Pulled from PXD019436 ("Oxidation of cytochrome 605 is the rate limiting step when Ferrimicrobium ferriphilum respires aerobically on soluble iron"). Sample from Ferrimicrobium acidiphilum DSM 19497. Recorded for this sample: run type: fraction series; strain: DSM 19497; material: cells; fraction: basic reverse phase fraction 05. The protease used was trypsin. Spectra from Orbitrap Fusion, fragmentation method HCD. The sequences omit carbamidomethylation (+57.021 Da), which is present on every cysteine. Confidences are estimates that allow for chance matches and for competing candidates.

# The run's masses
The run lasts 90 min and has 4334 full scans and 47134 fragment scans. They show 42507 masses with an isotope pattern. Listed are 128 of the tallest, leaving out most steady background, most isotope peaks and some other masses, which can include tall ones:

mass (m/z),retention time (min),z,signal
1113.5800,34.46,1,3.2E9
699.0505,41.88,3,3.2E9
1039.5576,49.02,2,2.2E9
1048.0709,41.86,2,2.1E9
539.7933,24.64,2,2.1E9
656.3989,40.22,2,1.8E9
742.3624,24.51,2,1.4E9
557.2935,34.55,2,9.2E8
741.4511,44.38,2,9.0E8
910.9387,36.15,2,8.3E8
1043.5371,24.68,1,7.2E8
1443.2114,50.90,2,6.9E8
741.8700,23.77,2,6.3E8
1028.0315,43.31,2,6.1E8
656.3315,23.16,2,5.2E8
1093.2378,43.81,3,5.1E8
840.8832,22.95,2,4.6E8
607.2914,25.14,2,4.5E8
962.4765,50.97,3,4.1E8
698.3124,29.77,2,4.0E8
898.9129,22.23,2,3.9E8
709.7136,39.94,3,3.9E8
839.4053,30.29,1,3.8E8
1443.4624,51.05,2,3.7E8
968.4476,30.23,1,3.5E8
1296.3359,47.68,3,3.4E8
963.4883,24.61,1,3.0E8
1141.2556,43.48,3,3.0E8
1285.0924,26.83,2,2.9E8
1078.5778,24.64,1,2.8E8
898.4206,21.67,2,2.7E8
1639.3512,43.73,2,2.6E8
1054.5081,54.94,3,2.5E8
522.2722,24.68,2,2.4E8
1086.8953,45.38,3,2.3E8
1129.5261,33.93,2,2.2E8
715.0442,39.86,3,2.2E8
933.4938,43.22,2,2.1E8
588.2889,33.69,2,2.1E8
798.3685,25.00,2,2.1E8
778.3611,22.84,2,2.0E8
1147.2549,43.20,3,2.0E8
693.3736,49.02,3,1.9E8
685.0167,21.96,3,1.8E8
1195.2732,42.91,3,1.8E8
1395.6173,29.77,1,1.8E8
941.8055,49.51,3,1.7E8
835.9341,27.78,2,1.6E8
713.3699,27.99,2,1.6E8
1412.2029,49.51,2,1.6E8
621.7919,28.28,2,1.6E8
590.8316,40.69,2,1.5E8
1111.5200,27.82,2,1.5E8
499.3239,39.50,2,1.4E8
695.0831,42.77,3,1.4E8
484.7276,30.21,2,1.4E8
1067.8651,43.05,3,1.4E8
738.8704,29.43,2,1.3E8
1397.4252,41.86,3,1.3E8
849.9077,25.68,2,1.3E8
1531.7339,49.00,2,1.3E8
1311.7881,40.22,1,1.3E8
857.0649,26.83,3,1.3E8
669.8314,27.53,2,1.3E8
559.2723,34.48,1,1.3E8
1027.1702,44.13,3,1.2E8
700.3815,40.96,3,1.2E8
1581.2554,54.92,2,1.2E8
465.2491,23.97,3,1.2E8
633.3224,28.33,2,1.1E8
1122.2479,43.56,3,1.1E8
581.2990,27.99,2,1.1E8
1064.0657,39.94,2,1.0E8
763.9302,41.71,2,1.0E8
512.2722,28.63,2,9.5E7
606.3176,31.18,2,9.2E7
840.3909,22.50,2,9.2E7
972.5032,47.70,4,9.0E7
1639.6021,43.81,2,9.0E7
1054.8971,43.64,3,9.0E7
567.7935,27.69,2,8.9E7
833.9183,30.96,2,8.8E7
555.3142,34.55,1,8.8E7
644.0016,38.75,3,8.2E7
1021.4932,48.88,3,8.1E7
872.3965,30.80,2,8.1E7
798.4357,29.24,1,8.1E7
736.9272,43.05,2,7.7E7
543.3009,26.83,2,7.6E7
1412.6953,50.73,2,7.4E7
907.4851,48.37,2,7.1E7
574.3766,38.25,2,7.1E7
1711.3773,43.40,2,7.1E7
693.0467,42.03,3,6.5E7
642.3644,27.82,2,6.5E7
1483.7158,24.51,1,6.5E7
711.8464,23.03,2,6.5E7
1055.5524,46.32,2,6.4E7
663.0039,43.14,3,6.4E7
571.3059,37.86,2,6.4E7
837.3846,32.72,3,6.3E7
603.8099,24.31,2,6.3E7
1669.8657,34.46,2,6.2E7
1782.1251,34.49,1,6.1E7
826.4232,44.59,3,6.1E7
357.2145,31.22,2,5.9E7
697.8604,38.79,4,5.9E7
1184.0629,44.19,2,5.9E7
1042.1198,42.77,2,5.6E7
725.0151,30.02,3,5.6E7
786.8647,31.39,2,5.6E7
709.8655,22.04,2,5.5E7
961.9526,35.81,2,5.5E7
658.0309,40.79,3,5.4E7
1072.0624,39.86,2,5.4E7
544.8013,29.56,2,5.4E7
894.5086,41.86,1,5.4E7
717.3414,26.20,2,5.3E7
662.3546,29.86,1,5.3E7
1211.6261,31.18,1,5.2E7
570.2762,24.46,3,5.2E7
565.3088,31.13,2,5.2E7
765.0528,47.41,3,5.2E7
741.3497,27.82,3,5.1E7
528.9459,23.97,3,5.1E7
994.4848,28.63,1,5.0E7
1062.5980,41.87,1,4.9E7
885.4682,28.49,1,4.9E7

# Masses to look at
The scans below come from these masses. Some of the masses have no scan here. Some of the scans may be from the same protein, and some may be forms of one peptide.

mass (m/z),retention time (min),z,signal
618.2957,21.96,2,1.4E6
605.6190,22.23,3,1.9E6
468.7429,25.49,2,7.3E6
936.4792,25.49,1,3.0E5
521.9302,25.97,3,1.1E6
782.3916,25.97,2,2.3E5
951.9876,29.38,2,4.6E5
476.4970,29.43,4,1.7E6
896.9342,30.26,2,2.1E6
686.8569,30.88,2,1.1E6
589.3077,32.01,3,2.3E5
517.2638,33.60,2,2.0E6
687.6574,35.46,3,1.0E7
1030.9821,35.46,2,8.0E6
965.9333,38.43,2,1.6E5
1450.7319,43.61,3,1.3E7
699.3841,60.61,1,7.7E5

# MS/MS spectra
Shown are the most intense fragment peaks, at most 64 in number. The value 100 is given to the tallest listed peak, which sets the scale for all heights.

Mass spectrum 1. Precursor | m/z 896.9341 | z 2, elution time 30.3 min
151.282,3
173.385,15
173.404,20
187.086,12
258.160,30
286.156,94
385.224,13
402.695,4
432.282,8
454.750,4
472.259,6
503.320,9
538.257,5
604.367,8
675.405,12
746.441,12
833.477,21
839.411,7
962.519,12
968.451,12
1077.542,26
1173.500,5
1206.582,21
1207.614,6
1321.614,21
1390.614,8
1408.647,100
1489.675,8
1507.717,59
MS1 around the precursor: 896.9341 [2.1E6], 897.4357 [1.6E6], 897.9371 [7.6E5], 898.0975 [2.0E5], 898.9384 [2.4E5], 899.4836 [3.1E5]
Sequence: VWVSDEDESAATATIAK [99%]
From: D-glycero-alpha-D-manno-heptose 1-phosphate guanylyltransferase (hddC2, A0A0D8FXH3)
Labelled peaks:
* 432.282 = y4
* 503.320 = y5
* 604.367 = y6
* 675.405 = y7
* 746.441 = y8
* 833.477 = y9
* 962.519 = y10
* 1077.542 = y11
* 1206.582 = y12
* 1321.614 = y13
* 1408.647 = y14
* 1507.717 = y15
* 286.156 = b2
* 385.224 = b3
* 472.259 = b4
* 258.160 = a2

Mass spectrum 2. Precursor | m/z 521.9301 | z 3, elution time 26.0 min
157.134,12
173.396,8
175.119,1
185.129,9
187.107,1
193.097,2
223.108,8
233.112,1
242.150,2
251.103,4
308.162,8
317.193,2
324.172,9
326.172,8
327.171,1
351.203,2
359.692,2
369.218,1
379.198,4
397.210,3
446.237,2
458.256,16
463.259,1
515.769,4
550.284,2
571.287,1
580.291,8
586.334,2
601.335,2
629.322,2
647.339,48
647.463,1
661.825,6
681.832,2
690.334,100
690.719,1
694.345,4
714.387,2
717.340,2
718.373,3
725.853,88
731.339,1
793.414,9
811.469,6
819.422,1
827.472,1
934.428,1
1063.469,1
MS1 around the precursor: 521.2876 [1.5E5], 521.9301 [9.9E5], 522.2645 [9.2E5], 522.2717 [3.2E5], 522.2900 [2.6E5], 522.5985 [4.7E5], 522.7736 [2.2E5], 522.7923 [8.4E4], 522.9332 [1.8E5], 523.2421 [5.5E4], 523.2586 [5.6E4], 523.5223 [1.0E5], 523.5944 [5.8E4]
Sequence: IAGYEDLRAEQ[Deamidated]AAR [98%]
From: Carbon monoxide dehydrogenase large chain (cutL2, A0A0D8FV27)
Labelled peaks:
* 175.119 = y1
* 317.193 = y3
* 446.237 = y4
* 458.256 = y8++
* 515.769 = y9++
* 580.291 = y10++
* 661.825 = y11++
* 690.334 = y12++
* 725.853 = y13++
* 185.129 = b2
* 242.150 = b3
* 571.287 = y10-H2O++
* 717.340 = y13-NH3++
* 157.134 = a2

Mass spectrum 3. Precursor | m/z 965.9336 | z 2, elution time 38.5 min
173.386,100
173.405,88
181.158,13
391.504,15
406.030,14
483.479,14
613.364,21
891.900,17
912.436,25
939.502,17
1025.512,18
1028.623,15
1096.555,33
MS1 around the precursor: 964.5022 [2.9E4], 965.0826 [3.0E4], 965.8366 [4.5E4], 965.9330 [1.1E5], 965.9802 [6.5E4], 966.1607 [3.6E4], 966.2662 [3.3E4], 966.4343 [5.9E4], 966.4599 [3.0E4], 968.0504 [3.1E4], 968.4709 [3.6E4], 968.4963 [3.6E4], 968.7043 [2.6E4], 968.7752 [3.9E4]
Sequence: SMTDDEGVAIFISDTSDK [60%]
From: Uncharacterized protein (FEAC_05030, A0A0D8FX19), if the peptide is right
Labelled peaks:
* 912.436 = y8
* 1025.512 = y9
* 1096.555 = y10

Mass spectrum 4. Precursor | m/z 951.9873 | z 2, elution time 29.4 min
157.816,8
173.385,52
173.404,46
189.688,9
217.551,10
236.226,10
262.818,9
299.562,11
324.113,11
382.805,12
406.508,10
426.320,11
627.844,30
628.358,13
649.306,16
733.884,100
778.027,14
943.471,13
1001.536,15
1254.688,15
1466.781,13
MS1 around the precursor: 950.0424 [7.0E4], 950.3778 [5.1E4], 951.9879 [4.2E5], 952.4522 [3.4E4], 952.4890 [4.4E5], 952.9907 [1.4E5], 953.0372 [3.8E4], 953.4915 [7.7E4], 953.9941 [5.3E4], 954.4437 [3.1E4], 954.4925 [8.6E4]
Sequence: HALDPDAPIIRDDLEGR [60%]
From: Carbon monoxide dehydrogenase large chain (cutL2, A0A0D8FV27), if the peptide is right
Labelled peaks:
* 1254.688 = y11
* 627.844 = y11++
* 1466.781 = y13
* 733.884 = y13++
* 649.306 = b6
* 943.471 = parent-NH3++

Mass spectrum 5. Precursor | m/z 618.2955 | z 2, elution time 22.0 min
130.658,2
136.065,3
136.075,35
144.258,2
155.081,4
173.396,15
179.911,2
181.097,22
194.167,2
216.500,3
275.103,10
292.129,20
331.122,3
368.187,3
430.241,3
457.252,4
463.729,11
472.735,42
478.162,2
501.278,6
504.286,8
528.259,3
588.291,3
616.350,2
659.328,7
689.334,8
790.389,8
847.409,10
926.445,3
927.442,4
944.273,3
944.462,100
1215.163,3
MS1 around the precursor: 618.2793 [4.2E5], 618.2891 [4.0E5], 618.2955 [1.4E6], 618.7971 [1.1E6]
Sequence: YQPGTGMASAPR [99%]
From: D-alanine--D-alanine ligase (ddl, A0A0D8FRK4)
Labelled peaks:
* 430.241 = y4
* 501.278 = y5
* 689.334 = y7
* 790.389 = y8
* 847.409 = y9
* 944.462 = y10
* 472.735 = y10++
* 292.129 = b2
* 926.445 = y10-H2O
* 927.442 = y10-NH3
* 463.729 = y10-H2O++
* 275.103 = b2-NH3
* 155.081 = internal PG
* 136.075 = Y immonium
Likely co-fragmented peptide: SENM[Oxidation]VAMPQGR [z=2] - b3 331.122, y4 457.252, b4 478.162, y5 588.291, y6 659.328

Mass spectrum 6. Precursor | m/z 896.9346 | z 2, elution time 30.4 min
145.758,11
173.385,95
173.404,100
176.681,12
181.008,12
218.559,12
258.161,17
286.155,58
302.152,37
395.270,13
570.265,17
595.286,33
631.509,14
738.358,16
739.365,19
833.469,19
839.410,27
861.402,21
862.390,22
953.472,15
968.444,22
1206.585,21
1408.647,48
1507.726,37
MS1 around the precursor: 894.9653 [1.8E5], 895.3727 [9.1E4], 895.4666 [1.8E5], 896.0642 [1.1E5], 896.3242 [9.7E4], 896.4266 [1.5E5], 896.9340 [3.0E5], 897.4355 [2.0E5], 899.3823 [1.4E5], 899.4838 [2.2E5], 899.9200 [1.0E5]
The same precursor as scan 1 and at about the same time. The peaks in common include scan 1's b2, y9, y12, y14 and y15.
Sequence: VWVSDEDESAATATIAK [90%]
From: D-glycero-alpha-D-manno-heptose 1-phosphate guanylyltransferase (hddC2, A0A0D8FXH3)
Labelled peaks:
* 833.469 = y9
* 1206.585 = y12
* 1408.647 = y14
* 1507.726 = y15
* 286.155 = b2
* 595.286 = y12-NH3++
* 258.161 = a2

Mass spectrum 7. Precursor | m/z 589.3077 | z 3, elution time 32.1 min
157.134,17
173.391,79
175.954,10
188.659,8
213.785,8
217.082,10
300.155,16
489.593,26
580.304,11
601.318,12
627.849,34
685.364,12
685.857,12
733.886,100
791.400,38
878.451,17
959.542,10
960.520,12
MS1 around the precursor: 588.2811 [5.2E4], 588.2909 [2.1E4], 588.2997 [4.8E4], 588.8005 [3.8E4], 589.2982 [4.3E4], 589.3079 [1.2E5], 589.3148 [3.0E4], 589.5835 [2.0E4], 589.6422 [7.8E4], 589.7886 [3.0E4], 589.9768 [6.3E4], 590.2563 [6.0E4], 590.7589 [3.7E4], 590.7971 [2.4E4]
Sequence: ALDPDAPIIRDDLEGR [90%]
From: Carbon monoxide dehydrogenase large chain (cutL2, A0A0D8FV27)
Labelled peaks:
* 627.849 = y11++
* 685.364 = y12++
* 733.886 = y13++
* 489.593 = y13+++
* 791.400 = y14++
* 300.155 = b3
* 580.304 = b11-H2O++
* 157.134 = a2

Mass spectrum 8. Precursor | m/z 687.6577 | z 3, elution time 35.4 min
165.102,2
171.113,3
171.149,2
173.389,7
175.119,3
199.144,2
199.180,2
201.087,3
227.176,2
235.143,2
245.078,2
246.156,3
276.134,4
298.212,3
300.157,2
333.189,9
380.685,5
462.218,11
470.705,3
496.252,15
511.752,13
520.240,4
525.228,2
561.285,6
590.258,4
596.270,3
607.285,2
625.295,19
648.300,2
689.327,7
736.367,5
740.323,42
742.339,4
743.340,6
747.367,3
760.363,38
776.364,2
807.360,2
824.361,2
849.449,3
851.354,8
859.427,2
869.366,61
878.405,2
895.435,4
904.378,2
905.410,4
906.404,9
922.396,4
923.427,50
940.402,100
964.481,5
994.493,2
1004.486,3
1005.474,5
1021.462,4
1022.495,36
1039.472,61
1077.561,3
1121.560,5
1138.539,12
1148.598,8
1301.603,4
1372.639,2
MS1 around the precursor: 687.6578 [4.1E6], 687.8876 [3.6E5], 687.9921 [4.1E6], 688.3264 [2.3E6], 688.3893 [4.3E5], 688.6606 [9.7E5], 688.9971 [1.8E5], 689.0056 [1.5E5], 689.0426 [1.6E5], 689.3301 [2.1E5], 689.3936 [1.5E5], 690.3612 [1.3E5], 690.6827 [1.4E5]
Sequence: FQGQEVAYVVAEDEYSAR [99%]
From: Carbon monoxide dehydrogenase large chain (cutL2, A0A0D8FV27)
Labelled peaks:
* 175.119 = y1
* 246.156 = y2
* 333.189 = y3
* 496.252 = y4
* 625.295 = y5
* 740.323 = y6
* 869.366 = y7
* 940.402 = y8
* 470.705 = y8++
* 1039.472 = y9
* 520.240 = y9++
* 1138.539 = y10
* 1301.603 = y11
* 1372.639 = y12
* 276.134 = b2
* 590.258 = b5
* 689.327 = b6
* 760.363 = b7
* 923.427 = b8
* 1022.495 = b9
* 1121.560 = b10
* 607.285 = y5-H2O
* 851.354 = y7-H2O
* 922.396 = y8-H2O
* 1021.462 = y9-H2O
* 743.340 = b7-NH3
* 905.410 = b8-H2O
* 906.404 = b8-NH3
* 1004.486 = b9-H2O
* 1005.474 = b9-NH3
* 895.435 = a8
* 171.113 = internal VA
* 171.149 = internal VV-CO
* 199.144 = internal VV
* 201.087 = internal AE
* 245.078 = internal ED
* 300.157 = internal EVA
Likely co-fragmented peptide: LIALDLGSM[Oxidation]VAGAK [z=2] - b2 227.176, b3 298.212, y8 736.367, y9 849.449, y10 964.481, y11 1077.561, y12 1148.598

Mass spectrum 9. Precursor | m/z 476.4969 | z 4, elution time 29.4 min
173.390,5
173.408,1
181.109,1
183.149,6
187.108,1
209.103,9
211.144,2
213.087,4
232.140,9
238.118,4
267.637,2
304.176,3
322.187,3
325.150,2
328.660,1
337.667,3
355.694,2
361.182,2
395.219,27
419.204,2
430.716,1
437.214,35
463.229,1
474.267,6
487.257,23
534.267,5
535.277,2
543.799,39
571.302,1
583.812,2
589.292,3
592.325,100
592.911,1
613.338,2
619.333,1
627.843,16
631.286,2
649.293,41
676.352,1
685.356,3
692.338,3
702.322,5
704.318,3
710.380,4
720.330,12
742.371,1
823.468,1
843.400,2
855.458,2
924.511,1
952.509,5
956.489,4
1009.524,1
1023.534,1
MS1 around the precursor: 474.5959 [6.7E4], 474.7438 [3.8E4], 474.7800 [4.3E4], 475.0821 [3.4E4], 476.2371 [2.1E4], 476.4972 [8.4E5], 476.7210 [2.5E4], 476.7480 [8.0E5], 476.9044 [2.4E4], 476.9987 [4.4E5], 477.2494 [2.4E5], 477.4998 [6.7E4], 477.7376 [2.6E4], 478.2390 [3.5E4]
Against scan 7, the neutral mass is about 137.06 Da heavier. Recurring here: scan 7's y11++ and y12++. Moved by the same mass: scan 7's b3 to 437.214 (b4 here).
Sequence: HALDPDAPIIRDDLEGR [99%]
From: Carbon monoxide dehydrogenase large chain (cutL2, A0A0D8FV27)
Labelled peaks:
* 232.140 = y2
* 361.182 = y3
* 474.267 = y4
* 589.292 = y5
* 704.318 = y6
* 430.716 = y7++
* 487.257 = y8++
* 543.799 = y9++
* 592.325 = y10++
* 395.219 = y10+++
* 627.843 = y11++
* 685.356 = y12++
* 209.103 = b2
* 322.187 = b3
* 437.214 = b4
* 534.267 = b5
* 267.637 = b5++
* 649.293 = b6
* 325.150 = b6++
* 720.330 = b7
* 843.400 = y7-NH3
* 583.812 = y10-NH3++
* 619.333 = y11-NH3++
* 676.352 = y12-H2O++
* 304.176 = b3-H2O
* 419.204 = b4-H2O
* 631.286 = b6-H2O
* 702.322 = b7-H2O
* 181.109 = a2
* 692.338 = a7
* 183.149 = internal PI-CO
* 211.144 = internal PI
* 213.087 = internal DP
* 710.380 = internal PIIRDD

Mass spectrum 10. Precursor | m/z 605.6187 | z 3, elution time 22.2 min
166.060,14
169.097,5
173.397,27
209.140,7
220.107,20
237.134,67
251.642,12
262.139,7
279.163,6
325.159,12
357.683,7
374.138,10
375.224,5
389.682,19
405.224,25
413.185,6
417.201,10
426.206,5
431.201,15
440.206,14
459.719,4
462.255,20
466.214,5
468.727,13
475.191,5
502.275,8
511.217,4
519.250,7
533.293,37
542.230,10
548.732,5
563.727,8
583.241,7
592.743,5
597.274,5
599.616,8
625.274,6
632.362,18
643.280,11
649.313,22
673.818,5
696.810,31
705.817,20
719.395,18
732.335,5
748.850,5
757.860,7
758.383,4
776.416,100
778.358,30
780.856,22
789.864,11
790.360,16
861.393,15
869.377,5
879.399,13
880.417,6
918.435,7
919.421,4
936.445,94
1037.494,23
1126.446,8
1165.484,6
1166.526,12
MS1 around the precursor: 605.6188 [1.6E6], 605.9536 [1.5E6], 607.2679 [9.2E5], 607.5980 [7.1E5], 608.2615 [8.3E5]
Sequence: VHPAPM[Oxidation]ETCGSVASLDK [99%]
From: Carbon monoxide dehydrogenase large chain (cutL2, A0A0D8FV27)
Labelled peaks:
* 262.139 = y2
* 375.224 = y3
* 462.255 = y4
* 533.293 = y5
* 632.362 = y6
* 719.395 = y7
* 776.416 = y8
* 936.445 = y9
* 468.727 = y9++
* 1037.494 = y10
* 519.250 = y10++
* 1166.526 = y11
* 705.817 = y13++
* 789.864 = y15++
* 237.134 = b2
* 405.224 = b4
* 502.275 = b5
* 251.642 = b5++
* 649.313 = b6
* 325.159 = b6++
* 778.358 = b7
* 389.682 = b7++
* 879.399 = b8
* 440.206 = b8++
* 548.732 = b10++
* 918.435 = y9-H2O
* 919.421 = y9-NH3
* 459.719 = y9-H2O++
* 673.818 = y13-CH4SO++
* 696.810 = y13-H2O++
* 732.335 = y14-H2O++
* 757.860 = y15-CH4SO++
* 780.856 = y15-H2O++
* 861.393 = b8-H2O
* 431.201 = b8-H2O++
* 511.217 = b9-H2O++
* 1165.484 = b11-H2O
* 583.241 = b11-H2O++
* 209.140 = a2
* 599.616 = parent-H2O+++
* 169.097 = internal PA
* 374.138 = internal PM[Oxidation]E
* 413.185 = internal PAPM[Oxidation]
* 542.230 = internal PAPM[Oxidation]E
* 643.280 = internal PAPM[Oxidation]ET
* 790.360 = y15++ isotope

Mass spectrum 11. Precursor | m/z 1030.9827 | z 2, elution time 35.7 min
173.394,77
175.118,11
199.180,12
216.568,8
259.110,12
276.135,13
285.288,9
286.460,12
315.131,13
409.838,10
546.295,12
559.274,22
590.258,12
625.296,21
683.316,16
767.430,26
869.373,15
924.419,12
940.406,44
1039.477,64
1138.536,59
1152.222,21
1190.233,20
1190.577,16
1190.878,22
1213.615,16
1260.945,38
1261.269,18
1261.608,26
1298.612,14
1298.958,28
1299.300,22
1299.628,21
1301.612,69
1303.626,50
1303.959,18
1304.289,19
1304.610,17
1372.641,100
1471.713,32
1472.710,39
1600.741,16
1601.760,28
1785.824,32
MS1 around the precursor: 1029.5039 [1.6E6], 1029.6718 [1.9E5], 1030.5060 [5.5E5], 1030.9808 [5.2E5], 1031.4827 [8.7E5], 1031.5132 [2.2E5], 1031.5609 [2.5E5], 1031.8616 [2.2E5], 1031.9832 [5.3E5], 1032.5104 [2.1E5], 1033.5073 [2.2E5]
Same neutral mass as scan 8, in a different charge state and at about the same time. Shared peaks include that scan's y1, y5, y7, y8, y9, y10, y11 and y12.
Sequence: FQGQEVAYVVAEDEYSAR [99%]
From: Carbon monoxide dehydrogenase large chain (cutL2, A0A0D8FV27)
Labelled peaks:
* 175.118 = y1
* 625.296 = y5
* 869.373 = y7
* 940.406 = y8
* 1039.477 = y9
* 1138.536 = y10
* 1301.612 = y11
* 1372.641 = y12
* 1471.713 = y13
* 1600.741 = y14
* 1785.824 = y16
* 276.135 = b2
* 590.258 = b5
* 259.110 = b2-NH3
* 1303.626 = b12-H2O
* 1304.610 = b12-NH3
* 315.131 = internal GQE
* 1472.710 = y13 isotope

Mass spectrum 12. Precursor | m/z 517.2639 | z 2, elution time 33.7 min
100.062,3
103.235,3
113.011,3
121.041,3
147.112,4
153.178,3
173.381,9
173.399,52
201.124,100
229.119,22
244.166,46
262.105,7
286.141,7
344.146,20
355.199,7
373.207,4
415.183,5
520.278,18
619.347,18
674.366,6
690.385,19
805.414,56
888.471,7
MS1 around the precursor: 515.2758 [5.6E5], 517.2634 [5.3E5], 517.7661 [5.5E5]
Sequence: DLDAVFEPK [99%]
From: Nucleotidyl transferase AbiEii toxin, Type IV TA system (FEAC_07680, A0A0D8FWN1)
Labelled peaks:
* 147.112 = y1
* 244.166 = y2
* 373.207 = y3
* 520.278 = y4
* 619.347 = y5
* 690.385 = y6
* 805.414 = y7
* 229.119 = b2
* 344.146 = b3
* 415.183 = b4
* 355.199 = y3-H2O
* 201.124 = a2
* 286.141 = internal DAV

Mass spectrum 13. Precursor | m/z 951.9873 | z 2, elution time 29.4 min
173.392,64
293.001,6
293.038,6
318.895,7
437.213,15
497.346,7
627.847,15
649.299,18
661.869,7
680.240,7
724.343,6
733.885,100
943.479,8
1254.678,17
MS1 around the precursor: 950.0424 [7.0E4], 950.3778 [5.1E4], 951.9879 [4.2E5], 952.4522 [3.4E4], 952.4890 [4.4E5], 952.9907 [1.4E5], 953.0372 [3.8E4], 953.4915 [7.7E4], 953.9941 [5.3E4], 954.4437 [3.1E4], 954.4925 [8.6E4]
Same neutral mass as scan 9, in a different charge state and at about the same time. Shared peaks include that scan's b4, b6 and y11++.
Sequence: HALDPDAPIIRDDLEGR [60%]
From: Carbon monoxide dehydrogenase large chain (cutL2, A0A0D8FV27), if the peptide is right
Labelled peaks:
* 1254.678 = y11
* 627.847 = y11++
* 733.885 = y13++
* 437.213 = b4
* 649.299 = b6
* 943.479 = parent-NH3++

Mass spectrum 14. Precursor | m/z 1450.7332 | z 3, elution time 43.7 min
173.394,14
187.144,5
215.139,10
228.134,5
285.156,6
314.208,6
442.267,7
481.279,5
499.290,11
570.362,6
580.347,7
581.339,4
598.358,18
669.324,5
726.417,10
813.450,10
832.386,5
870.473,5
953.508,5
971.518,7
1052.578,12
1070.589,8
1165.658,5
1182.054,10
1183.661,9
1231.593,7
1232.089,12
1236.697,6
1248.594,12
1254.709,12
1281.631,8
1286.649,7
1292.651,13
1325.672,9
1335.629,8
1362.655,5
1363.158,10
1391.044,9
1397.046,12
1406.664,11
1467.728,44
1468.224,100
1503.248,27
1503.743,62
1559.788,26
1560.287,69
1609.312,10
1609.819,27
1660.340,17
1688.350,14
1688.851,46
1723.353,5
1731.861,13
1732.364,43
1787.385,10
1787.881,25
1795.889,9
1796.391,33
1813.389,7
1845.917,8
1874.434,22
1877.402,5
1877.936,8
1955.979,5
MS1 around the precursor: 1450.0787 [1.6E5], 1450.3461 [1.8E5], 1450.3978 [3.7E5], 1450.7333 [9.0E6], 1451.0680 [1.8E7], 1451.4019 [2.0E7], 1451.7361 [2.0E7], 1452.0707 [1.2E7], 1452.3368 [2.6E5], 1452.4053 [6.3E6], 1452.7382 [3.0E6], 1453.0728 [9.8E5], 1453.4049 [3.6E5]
Sequence: QIENIKLHGVSPVVAIN[Deamidated]SFPGDFASEHDVIREIAESM[Oxidation]GAR [15%] / QIENIKLHGVSPVVAIN[Deamidated]SFP[Oxidation]GDFASEHDVIREIAESMGAR [5%] / QIEN[Deamidated]IKLHGVSPVVAINSFPGDFASEHDVIREIAESM[Oxidation]GAR [5%]
Localization is not certain.
From: Formate--tetrahydrofolate ligase (fhs, A0A0D8FUQ0), if the peptide is right
Labelled peaks under the best match:
* 1468.224 = y27++
* 726.417 = b6
* 832.386 = y8-H2O
* 1231.593 = y11-NH3

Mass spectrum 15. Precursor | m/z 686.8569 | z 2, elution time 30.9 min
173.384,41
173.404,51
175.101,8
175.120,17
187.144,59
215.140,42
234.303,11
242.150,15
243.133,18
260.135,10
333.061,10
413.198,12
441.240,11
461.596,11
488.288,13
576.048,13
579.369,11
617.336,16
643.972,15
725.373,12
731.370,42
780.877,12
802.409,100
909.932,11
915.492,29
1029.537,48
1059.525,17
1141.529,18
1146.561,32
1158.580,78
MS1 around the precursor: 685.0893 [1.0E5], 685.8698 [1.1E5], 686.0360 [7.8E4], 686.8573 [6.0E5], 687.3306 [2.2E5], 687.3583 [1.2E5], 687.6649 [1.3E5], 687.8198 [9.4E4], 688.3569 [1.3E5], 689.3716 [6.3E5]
Sequence: TLENLANEAEIR [99%]
From: D-glycero-alpha-D-manno-heptose 1-phosphate guanylyltransferase (hddC2, A0A0D8FXH3)
Labelled peaks:
* 175.120 = y1
* 488.288 = y4
* 731.370 = y6
* 802.409 = y7
* 915.492 = y8
* 1029.537 = y9
* 1158.580 = y10
* 215.140 = b2
* 187.144 = a2
* 243.133 = internal LE

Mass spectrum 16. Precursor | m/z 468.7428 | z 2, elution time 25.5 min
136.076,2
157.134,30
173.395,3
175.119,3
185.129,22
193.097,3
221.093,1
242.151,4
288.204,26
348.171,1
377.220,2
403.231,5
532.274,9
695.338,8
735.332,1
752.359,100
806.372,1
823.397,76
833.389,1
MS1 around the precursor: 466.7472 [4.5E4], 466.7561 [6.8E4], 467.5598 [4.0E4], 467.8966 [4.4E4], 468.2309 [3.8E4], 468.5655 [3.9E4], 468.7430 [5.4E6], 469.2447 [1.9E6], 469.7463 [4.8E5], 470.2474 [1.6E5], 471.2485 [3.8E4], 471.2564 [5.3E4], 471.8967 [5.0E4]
Against scan 2, this peptide measures about 627.30 Da lighter. Recurring here: scan 2's b2, b3 and y1. Shifted by that mass, divided by the ion's charge: scan 2's y11++ to 348.171 (y5++ here).
Sequence: IAGYEDLR [99%]
From: Carbon monoxide dehydrogenase large chain (cutL2, A0A0D8FV27)
Labelled peaks:
* 175.119 = y1
* 288.204 = y2
* 403.231 = y3
* 532.274 = y4
* 695.338 = y5
* 348.171 = y5++
* 752.359 = y6
* 823.397 = y7
* 185.129 = b2
* 242.151 = b3
* 735.332 = y6-NH3
* 806.372 = y7-NH3
* 157.134 = a2
* 193.097 = internal GY-CO
* 221.093 = internal GY
* 136.076 = Y immonium

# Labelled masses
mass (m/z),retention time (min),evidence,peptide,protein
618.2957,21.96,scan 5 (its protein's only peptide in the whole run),YQPGTGMASAPR,ddl (rests on one peptide)
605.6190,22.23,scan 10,VHPAPM[Oxidation]ETCGSVASLDK,cutL2
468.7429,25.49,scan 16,IAGYEDLR,cutL2
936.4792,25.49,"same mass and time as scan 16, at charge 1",IAGYEDLR,cutL2
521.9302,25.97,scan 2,IAGYEDLRAEQ[Deamidated]AAR,cutL2
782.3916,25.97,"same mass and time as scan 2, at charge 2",IAGYEDLRAEQ[Deamidated]AAR,cutL2
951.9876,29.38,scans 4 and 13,HALDPDAPIIRDDLEGR (uncertain),"cutL2, if the peptide is right"
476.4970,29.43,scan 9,HALDPDAPIIRDDLEGR,cutL2
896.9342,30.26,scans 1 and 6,VWVSDEDESAATATIAK,hddC2
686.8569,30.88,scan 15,TLENLANEAEIR,hddC2
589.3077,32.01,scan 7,ALDPDAPIIRDDLEGR,cutL2
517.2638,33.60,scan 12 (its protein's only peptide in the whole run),DLDAVFEPK,"Nucleotidyl transferase AbiEii toxin, Type IV TA system (A0A0D8FWN1) (rests on one peptide)"
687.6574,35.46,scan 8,FQGQEVAYVVAEDEYSAR,cutL2
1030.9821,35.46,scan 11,FQGQEVAYVVAEDEYSAR,cutL2
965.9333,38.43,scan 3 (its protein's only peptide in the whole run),SMTDDEGVAIFISDTSDK (uncertain),"Uncharacterized protein (A0A0D8FX19), if the peptide is right (rests on one peptide)"
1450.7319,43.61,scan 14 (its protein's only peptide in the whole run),QIENIKLHGVSPVVAIN[Deamidated]SFPGDFASEHDVIREIAESM[Oxidation]GAR (only a guess),"fhs, if the peptide is right (rests on one peptide)"
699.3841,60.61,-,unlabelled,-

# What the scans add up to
- Scans 1, 6 and 15: 2 peptides of D-glycero-alpha-D-manno-heptose 1-phosphate guanylyltransferase (hddC2, A0A0D8FXH3). These scans cover residues 664-675 and 806-822 of its 838 residues.
- Scans 2, 7, 8, 9, 10, 11 and 16: 6 peptides of Carbon monoxide dehydrogenase large chain (cutL2, A0A0D8FV27). These scans cover residues 113-130, 151-167, 203-219 and 444-457 of its 807 residues. Scans 4 and 13 may belong here too.